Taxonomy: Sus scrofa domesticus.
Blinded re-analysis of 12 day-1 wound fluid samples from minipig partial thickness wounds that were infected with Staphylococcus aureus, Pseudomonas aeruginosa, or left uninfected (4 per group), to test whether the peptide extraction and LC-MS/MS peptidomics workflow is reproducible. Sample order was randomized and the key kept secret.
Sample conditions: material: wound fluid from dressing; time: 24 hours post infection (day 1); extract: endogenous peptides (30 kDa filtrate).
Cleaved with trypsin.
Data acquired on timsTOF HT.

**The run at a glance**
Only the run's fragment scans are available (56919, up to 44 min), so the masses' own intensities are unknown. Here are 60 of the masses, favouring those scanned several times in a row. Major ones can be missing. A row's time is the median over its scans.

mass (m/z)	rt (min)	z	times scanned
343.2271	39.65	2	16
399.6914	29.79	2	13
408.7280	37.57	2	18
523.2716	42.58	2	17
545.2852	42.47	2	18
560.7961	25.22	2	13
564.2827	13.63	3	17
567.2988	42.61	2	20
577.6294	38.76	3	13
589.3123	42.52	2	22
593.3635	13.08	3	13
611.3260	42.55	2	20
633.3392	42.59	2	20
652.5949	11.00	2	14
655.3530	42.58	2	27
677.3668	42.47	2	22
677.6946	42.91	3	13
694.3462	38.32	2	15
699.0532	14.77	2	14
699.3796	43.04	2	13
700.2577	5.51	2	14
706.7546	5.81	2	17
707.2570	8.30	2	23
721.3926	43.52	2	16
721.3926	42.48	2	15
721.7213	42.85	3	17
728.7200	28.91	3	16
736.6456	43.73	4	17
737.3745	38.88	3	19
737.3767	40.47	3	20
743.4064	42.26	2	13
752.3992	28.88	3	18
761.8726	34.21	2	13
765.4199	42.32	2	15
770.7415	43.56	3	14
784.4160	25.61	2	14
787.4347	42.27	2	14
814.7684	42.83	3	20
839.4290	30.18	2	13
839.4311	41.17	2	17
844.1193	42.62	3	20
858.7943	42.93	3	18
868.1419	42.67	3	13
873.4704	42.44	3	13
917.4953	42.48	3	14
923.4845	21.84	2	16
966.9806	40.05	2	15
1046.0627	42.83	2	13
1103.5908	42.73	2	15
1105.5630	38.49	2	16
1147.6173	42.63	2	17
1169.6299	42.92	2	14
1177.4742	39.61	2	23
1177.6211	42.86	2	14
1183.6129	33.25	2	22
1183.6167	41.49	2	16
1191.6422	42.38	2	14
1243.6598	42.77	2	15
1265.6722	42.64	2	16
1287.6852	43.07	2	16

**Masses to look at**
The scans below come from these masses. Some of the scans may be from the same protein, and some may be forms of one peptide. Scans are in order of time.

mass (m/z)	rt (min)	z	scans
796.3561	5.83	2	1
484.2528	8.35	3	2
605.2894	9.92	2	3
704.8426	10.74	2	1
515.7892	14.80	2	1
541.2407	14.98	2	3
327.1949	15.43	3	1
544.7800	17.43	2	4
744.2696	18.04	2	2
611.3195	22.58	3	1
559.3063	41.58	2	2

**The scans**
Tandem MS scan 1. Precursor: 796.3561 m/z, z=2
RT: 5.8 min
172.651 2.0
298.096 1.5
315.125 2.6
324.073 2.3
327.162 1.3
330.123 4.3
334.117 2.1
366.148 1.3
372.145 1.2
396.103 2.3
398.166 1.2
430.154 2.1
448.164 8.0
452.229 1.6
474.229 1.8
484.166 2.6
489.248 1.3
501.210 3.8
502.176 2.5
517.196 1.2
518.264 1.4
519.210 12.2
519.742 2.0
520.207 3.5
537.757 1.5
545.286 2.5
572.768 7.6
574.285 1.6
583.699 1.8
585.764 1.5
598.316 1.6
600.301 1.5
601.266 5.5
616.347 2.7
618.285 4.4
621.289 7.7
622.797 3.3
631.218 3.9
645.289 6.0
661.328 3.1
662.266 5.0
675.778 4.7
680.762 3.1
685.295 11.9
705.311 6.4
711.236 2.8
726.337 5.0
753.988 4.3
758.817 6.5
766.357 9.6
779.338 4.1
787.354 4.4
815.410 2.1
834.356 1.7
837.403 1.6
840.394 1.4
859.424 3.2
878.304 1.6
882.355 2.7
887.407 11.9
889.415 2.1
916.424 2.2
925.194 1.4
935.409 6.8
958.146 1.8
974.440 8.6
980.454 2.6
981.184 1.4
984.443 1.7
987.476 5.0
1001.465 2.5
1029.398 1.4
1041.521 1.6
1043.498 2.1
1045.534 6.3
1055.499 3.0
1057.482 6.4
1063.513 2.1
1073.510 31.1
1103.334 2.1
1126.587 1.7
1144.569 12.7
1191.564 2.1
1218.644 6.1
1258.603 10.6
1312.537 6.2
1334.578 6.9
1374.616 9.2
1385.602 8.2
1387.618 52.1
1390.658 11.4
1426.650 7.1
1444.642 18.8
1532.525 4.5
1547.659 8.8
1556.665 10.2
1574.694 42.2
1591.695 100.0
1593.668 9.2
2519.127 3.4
Proposed peptides: {"AEEAQKTESVANEGE": "99%"}
From: High mobility group nucleosome-binding domain-containing protein 3 (A0A4X1V0W4)
Annotation:
- 1387.62: b13
- 1073.51: b10
- 1444.64: b14
- 1144.57: b11
- 519.21: y5
- 887.41: b8
- 1258.60: b12
- 1374.62: y13-17
- 974.44: b9
- 448.16: y4
- 621.29: b12-17(2+)
- 572.77: b11(2+)
- 1426.65: b14-18
- 935.41: y9
- 705.31: y7
- 787.35: parent-18(2+)
- 618.29: y6
- 330.12: b3
- 622.80: y12-18(2+)
- 859.42: a8
- 1055.50: b10-18
- 502.18: y5-17
- 1191.56: y11
- 430.15: y4-18
- 834.36: y8

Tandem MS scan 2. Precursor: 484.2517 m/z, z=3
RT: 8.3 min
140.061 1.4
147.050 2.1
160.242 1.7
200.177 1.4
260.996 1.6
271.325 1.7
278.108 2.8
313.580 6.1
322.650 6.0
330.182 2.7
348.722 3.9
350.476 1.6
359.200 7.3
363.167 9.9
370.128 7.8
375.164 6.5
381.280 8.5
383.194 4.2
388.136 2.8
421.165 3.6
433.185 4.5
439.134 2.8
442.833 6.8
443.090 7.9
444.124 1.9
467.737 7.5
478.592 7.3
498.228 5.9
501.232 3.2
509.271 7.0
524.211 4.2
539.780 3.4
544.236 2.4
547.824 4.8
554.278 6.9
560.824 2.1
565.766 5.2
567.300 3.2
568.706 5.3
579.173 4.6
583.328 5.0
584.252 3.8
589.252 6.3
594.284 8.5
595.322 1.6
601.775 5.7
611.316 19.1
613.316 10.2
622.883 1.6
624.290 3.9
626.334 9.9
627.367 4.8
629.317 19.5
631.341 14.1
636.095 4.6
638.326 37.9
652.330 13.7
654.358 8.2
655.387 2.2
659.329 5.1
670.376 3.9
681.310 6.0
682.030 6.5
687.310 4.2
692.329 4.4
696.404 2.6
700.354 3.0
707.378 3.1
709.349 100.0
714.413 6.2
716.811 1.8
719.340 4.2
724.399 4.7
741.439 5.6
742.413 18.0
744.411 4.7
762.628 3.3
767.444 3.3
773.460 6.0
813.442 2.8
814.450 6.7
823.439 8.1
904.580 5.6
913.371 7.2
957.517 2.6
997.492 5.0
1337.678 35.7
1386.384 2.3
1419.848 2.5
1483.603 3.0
Proposed peptides: {"LKEGGGSLAEYQAK": "70%", "anything else": "30%"}
From: Apolipoprotein A-I (APOA1, P18648), if the peptide is right
Annotation:
- 709.35: y6
- 638.33: y5
- 1337.68: y13
- 629.32: b7
- 611.32: b7-18
- 742.41: b8
- 363.17: internal YQA
- 509.27: y4
- 714.41: a8
- 724.40: b8-18
- 692.33: y6-17
- 813.44: b9

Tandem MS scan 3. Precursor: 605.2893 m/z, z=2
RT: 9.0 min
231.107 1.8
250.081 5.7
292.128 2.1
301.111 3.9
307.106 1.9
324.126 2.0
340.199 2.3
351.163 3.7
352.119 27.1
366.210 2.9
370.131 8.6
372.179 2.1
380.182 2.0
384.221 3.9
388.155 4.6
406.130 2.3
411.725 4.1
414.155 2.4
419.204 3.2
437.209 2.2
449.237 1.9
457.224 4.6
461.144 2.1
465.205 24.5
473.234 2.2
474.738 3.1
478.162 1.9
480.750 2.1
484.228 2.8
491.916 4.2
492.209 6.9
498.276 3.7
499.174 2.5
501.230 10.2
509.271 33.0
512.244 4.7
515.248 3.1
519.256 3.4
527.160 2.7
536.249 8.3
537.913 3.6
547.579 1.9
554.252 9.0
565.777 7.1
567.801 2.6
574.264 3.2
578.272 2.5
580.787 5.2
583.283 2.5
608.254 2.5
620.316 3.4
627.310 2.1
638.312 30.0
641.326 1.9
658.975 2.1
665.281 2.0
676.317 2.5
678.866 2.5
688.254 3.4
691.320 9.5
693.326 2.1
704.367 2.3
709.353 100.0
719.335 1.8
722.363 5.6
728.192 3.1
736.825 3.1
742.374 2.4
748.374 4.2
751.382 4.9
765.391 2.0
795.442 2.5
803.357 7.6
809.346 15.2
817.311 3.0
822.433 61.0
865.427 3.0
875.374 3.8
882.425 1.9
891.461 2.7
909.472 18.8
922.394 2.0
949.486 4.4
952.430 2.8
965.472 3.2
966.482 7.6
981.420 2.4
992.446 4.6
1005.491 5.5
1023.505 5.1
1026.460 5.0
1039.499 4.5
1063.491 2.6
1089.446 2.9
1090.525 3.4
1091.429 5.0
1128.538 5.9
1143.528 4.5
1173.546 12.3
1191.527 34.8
Proposed peptides: {"EGGGSLAEYQAK": "99%"}
From: Apolipoprotein A-I (APOA1, P18648)
Annotation:
- 709.35: y6
- 822.43: y7
- 509.27: y4
- 638.31: y5
- 909.47: y8
- 501.23: b6
- 554.25: b7-18
- 370.13: b5-18
- 966.48: y9
- 492.21: internal AEYQ
- 1005.49: y10-18
- 1023.51: y10
- 992.45: b10
- 411.73: y7(2+)
- 301.11: b4
- 620.32: y5-18
- 474.74: y9-18(2+)
- 891.46: y8-18
- 1063.49: y11-17
- 473.23: a6
- 292.13: internal YQ

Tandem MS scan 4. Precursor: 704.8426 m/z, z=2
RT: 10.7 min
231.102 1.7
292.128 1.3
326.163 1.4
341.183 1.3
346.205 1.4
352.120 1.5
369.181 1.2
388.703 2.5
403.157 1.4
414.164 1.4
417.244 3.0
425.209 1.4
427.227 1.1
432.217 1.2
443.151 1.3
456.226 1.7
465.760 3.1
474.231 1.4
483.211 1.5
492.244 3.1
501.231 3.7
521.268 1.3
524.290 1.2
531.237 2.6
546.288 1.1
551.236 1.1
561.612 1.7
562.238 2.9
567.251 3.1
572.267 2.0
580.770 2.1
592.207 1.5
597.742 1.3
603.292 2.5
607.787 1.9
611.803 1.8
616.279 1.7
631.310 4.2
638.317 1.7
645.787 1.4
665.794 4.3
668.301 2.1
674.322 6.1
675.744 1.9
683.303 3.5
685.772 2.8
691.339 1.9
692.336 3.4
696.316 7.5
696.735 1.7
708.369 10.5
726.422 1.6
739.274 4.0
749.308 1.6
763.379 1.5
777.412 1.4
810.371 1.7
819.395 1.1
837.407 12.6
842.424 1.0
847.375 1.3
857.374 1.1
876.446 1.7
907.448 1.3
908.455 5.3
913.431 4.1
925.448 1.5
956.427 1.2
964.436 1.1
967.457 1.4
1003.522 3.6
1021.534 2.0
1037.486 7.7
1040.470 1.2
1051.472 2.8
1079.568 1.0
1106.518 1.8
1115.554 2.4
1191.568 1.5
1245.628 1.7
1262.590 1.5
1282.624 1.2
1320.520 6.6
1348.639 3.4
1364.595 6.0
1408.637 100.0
Relative to scan 3, this peptide measures about 199.11 Da heavier. Shared peaks include that scan's b6. Shifted by that mass: scan 3's b10 to 1191.57 (b12 here), y4 to 708.37 (y6 here), y5 to 837.41 (y7 here), y6 to 908.46 (y8 here), y7 to 1021.53 (y9 here).
Proposed peptides: {"EGGGSLAEYQAKAQ": "99%"}
From: Apolipoprotein A-I (APOA1, P18648)
Annotation:
- 837.41: y7
- 708.37: y6
- 696.32: parent-17(2+)
- 908.46: y8
- 631.31: y13-18(2+)
- 501.23: b6
- 1003.52: y9-18
- 683.30: b8-18
- 417.24: y4
- 603.29: y12-17(2+)
- 1021.53: y9
- 572.27: b7
- 691.34: y6-17
- 611.80: y12(2+)
- 1262.59: b13
- 1191.57: b12
- 483.21: b6-18
- 346.21: y3
- 819.40: y7-18

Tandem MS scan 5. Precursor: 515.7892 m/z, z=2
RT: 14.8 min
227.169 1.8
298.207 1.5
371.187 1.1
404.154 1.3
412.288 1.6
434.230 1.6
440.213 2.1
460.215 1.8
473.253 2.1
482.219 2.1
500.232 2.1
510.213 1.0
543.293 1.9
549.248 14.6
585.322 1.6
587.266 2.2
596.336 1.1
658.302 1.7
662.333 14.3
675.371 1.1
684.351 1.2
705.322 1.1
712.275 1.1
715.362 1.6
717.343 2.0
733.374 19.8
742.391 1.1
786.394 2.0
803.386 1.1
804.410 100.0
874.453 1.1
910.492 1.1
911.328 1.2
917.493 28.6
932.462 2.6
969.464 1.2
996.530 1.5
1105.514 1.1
Proposed peptides: {"ILAAIDEASK": "99%"}
From: Apolipoprotein A-I (APOA1, P18648)
Annotation:
- 804.41: y8
- 917.49: y9
- 733.37: y7
- 549.25: y5
- 662.33: y6
- 786.39: y8-18
- 715.36: y7-18
- 434.23: y4
- 298.21: b3

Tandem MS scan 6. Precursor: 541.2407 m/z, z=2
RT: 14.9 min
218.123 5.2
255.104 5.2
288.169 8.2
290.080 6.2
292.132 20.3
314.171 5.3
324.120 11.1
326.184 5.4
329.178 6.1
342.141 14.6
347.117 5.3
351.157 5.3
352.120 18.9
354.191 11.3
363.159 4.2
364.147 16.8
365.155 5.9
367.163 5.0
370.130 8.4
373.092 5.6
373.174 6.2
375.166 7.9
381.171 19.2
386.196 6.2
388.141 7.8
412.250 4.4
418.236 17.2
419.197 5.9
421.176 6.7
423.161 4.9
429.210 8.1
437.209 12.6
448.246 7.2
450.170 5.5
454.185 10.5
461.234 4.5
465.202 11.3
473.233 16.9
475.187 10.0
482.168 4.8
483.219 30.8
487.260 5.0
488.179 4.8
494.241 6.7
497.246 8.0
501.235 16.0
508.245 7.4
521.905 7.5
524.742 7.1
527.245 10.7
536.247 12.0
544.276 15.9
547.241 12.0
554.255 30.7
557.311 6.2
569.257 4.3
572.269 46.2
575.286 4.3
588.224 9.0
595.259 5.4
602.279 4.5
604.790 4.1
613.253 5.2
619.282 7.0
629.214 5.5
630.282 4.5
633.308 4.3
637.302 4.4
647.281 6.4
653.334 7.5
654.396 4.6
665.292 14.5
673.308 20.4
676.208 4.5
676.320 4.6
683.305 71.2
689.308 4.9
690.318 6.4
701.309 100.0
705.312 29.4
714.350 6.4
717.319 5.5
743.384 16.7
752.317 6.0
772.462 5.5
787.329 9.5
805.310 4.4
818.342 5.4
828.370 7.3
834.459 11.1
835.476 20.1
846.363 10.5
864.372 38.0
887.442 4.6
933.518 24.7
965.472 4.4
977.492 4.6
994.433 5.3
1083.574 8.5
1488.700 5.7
Relative to scan 4, the neutral mass is about 327.20 Da lighter. Recurring here: that scan's b6 and b7. Moved by the same mass: scan 4's b12 to 864.37 (b9 here), y6 to 381.17 (y3 here).
Proposed peptides: {"EGGGSLAEYQA": "99%"}
From: Apolipoprotein A-I (APOA1, P18648)
Annotation:
- 701.31: b8
- 683.31: b8-18
- 572.27: b7
- 864.37: b9
- 483.22: b6-18
- 554.26: b7-18
- 381.17: y3
- 473.23: a6
- 364.15: y3-17
- 501.24: b6
- 846.36: b9-18
- 370.13: b5-18
- 388.14: b5
- 314.17: internal LAE
- 676.32: y6-18

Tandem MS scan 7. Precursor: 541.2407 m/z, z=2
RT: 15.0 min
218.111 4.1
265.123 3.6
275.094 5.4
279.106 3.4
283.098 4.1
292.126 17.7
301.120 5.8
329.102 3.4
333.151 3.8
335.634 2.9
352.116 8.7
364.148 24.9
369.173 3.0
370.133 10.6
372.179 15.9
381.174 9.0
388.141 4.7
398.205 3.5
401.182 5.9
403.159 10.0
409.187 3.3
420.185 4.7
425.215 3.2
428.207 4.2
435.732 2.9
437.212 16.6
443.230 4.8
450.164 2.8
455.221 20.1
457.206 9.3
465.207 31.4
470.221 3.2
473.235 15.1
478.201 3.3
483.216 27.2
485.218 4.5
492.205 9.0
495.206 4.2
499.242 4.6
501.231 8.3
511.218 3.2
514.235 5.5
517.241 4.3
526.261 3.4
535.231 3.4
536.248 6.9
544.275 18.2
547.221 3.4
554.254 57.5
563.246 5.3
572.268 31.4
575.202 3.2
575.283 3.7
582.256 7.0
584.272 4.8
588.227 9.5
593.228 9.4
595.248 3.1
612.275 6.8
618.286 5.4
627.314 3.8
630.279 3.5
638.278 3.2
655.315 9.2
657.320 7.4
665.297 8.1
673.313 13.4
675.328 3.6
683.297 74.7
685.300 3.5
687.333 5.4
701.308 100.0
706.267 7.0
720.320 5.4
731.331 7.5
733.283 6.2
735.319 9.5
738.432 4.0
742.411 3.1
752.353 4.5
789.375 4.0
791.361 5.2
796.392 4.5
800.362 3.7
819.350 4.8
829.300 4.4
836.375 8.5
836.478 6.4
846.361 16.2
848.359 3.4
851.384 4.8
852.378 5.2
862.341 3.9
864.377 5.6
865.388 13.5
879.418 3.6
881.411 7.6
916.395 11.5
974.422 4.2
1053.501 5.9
Same precursor as scan 6 and at about the same time. The peaks in common include scan 6's b5, b6, b7, b8, b9 and y3.
Proposed peptides: {"EGGGSLAEYQA": "99%"}
From: Apolipoprotein A-I (APOA1, P18648)
Annotation:
- 701.31: b8
- 683.30: b8-18
- 554.25: b7-18
- 572.27: b7
- 483.22: b6-18
- 364.15: y3-17
- 544.28: a7
- 846.36: b9-18
- 473.24: a6
- 673.31: a8
- 370.13: b5-18
- 492.21: y4-18
- 381.17: y3
- 836.38: a9
- 501.23: b6
- 301.12: b4
- 864.38: b9
- 563.25: y5-18
- 388.14: b5
- 974.42: b10-18
- 218.11: y2

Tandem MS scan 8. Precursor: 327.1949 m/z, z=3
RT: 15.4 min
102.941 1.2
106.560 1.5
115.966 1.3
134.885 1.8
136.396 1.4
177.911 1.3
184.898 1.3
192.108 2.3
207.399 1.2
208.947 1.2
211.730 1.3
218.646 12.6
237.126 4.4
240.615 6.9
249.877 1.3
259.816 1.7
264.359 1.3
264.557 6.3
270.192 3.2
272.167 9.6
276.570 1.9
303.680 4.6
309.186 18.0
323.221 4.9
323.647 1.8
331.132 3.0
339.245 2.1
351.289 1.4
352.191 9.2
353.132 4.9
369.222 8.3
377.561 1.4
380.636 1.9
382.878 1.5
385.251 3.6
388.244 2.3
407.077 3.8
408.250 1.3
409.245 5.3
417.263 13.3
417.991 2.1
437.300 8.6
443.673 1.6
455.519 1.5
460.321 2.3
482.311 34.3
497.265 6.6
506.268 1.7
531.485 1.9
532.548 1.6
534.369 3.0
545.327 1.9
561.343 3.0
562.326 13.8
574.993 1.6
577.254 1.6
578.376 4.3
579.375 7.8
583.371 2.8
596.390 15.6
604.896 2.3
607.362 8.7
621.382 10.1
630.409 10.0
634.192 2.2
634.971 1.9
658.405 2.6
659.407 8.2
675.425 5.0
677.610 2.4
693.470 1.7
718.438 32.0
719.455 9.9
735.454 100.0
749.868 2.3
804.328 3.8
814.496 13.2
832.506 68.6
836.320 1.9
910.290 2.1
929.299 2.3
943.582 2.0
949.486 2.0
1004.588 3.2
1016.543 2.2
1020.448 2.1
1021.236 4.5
Proposed peptides: {"FPPRLPPR": "90%"}
From: Antibacterial protein PR-39 (PR39, P80054)
Annotation:
- 735.45: y6
- 832.51: y7
- 482.31: y4
- 718.44: y6-17
- 621.38: y5-17
- 272.17: y2
- 352.19: y3-17
- 369.22: y3
- 270.19: internal RL
- 561.34: internal PPRLP
- 408.25: y7-17(2+)

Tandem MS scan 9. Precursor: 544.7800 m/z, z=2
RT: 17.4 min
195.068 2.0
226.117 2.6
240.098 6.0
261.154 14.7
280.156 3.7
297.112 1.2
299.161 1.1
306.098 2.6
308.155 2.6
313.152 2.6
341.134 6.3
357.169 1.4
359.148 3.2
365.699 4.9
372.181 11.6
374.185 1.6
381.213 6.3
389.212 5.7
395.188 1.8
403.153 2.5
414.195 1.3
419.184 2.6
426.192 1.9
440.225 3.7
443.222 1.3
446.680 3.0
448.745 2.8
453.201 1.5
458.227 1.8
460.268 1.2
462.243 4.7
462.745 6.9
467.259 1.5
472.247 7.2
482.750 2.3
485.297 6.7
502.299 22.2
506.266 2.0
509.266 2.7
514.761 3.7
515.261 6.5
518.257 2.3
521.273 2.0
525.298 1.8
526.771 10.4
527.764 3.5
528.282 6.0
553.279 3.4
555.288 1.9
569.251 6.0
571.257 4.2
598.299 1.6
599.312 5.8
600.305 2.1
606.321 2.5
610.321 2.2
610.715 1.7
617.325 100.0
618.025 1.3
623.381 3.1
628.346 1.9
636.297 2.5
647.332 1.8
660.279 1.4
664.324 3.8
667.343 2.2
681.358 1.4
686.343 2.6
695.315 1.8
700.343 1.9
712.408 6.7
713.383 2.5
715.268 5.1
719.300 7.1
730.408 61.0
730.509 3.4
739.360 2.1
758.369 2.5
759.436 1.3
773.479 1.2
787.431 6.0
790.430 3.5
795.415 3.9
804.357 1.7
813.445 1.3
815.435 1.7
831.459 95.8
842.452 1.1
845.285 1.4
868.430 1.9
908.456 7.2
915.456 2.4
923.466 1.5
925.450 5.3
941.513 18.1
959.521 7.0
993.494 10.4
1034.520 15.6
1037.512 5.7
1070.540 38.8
Proposed peptides: {"(+42.01)-SQTLDLQGGK": "99%"}
From: Allograft inflammatory factor 1 (AIF1, A0ABB5UPN9)
Annotation:
- 617.33: y6
- 831.46: y8
- 730.41: y7
- 502.30: y5
- 941.51: y9-18
- 261.15: y3
- 372.18: y4-17
- 472.25: b4
- 959.52: y9
- 712.41: y7-18
- 569.25: b5-18
- 240.10: b2-18
- 599.31: y6-18
- 389.21: y4
- 713.38: y7-17
- 600.31: y6-17
- 700.34: b6
- 458.23: internal QTLD
- 813.45: y8-18
- 414.20: internal DLQG

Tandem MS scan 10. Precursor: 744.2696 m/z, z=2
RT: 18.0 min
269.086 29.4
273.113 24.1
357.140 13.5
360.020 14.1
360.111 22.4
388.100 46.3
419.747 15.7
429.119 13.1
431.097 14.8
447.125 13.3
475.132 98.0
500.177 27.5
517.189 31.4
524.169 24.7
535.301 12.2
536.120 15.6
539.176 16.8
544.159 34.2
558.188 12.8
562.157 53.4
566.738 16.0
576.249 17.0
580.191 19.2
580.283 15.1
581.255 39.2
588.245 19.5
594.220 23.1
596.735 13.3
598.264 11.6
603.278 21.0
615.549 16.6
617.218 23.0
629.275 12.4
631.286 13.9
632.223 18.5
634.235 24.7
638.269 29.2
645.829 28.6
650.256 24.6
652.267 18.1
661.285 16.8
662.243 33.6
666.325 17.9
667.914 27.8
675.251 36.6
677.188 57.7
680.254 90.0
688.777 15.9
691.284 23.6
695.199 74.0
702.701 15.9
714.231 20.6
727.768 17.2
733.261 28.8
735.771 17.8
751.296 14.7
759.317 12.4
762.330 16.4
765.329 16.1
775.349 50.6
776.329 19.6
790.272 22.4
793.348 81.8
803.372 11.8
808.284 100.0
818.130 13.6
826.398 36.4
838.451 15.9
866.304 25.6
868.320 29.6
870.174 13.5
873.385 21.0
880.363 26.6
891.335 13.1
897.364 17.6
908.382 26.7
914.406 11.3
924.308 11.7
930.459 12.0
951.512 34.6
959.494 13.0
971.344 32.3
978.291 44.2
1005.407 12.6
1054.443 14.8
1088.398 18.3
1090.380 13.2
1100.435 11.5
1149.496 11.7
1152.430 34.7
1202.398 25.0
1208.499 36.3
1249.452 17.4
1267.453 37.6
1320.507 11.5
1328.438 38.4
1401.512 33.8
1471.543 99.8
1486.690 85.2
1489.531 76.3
Proposed peptides: {"SNAEDYLDDEDSD": "85%", "anything else": "15%"}
From: Osteoclast-stimulating factor 1 (OSTF1, Q8MJ49)
Annotation:
- 808.28: y7
- 475.13: internal DDED
- 680.25: b6
- 695.20: y6
- 677.19: y6-18
- 562.16: y5-18
- 1267.45: b11
- 1152.43: b10
- 662.24: b6-18
- 971.34: y8
- 517.19: b5
- 790.27: y7-18
- 1249.45: b11-18
- 891.34: b8-17

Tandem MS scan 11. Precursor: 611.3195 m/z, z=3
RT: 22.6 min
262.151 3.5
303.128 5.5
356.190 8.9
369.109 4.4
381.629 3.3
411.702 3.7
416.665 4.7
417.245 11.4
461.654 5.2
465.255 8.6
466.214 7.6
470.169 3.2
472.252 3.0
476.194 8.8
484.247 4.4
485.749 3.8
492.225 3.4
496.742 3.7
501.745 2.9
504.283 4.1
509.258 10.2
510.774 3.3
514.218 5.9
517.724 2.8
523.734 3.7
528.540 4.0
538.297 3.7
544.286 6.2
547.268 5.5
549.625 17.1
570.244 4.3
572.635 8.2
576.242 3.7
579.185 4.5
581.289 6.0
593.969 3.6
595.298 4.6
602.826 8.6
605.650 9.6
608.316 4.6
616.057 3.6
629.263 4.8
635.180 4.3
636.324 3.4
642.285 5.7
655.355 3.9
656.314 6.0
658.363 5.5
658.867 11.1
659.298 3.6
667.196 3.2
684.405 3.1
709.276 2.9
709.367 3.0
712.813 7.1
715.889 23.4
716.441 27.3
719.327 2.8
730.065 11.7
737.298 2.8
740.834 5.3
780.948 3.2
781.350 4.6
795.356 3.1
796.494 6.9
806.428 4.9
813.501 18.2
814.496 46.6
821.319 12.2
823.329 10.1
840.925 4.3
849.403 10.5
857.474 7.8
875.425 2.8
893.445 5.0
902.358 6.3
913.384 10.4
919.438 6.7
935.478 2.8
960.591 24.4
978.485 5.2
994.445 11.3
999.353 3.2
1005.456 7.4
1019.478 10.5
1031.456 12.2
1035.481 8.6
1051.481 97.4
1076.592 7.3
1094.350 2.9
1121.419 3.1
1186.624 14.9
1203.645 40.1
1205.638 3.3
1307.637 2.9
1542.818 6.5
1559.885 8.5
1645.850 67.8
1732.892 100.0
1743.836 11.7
Proposed peptides: {"VSSQNIQDFPSVLRGGK": "90%"}
From: Ig mu chain C region (A0A8D0WBN2)
Annotation:
- 1732.89: y16
- 1645.85: y15
- 1203.65: y11
- 716.44: y7
- 715.89: y13(2+)
- 1186.62: y11-17
- 658.87: y12(2+)
- 1019.48: b9
- 605.65: parent-17(3+)
- 356.19: internal QNI
- 303.13: internal SSQ
- 484.25: internal QNIQ
- 538.30: y10(2+)

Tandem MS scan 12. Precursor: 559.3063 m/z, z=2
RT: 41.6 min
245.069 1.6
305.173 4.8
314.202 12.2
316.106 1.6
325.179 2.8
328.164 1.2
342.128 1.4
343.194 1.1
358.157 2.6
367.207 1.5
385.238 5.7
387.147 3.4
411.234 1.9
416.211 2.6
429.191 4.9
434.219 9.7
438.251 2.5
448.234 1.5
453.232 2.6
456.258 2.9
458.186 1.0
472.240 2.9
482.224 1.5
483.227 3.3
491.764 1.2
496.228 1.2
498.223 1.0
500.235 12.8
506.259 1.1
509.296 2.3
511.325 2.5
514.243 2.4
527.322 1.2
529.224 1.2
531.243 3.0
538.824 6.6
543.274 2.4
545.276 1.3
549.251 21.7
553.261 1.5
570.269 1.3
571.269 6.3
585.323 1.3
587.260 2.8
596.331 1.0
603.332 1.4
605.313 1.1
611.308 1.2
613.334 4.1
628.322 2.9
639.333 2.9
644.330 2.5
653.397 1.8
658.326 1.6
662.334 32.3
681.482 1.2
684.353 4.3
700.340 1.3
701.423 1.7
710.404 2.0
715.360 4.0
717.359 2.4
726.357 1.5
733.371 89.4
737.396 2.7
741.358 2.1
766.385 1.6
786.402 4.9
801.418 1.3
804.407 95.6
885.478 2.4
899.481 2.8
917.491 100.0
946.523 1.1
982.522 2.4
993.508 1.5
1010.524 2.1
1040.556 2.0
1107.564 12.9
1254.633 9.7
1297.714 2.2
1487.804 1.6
Against scan 5, the neutral mass is about 87.03 Da heavier. The peaks in common include that scan's y4, y5, y6, y7, y8 and y9. Moved by the same mass: that scan's b3 to 385.24 (b4 here).
Proposed peptides: {"SILAAIDEASK": "99%"}
From: Apolipoprotein A-I (APOA1, P18648)
Annotation:
- 917.49: y9
- 804.41: y8
- 733.37: y7
- 662.33: y6
- 549.25: y5
- 314.20: b3
- 434.22: y4
- 385.24: b4
- 786.40: y8-18
- 715.36: y7-18
- 531.24: y5-18
- 899.48: y9-18
- 358.16: internal IDE
- 416.21: y4-18
- 644.33: y6-18

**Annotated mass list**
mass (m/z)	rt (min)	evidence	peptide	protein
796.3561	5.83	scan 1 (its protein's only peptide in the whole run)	AEEAQKTESVANEGE	High mobility group nucleosome-binding domain-containing protein 3 (A0A4X1V0W4) (rests on one peptide)
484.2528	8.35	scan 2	LKEGGGSLAEYQAK (uncertain)	APOA1, if the peptide is right
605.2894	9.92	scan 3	EGGGSLAEYQAK	APOA1
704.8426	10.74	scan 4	EGGGSLAEYQAKAQ	APOA1
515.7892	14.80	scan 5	ILAAIDEASK	APOA1
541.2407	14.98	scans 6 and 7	EGGGSLAEYQA	APOA1
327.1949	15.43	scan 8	FPPRLPPR	PR39
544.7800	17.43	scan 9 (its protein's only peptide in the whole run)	(+42.01)-SQTLDLQGGK	AIF1 (rests on one peptide)
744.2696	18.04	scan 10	SNAEDYLDDEDSD	OSTF1
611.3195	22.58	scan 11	VSSQNIQDFPSVLRGGK	Ig mu chain C region (A0A8D0WBN2)
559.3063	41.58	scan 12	SILAAIDEASK	APOA1

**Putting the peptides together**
- Scans 3, 4, 5, 6, 7 and 12: 5 peptides of Apolipoprotein A-I (APOA1, P18648). These scans cover residues 206-219 and 250-260 of its 265 residues. Scan 2 may belong here too.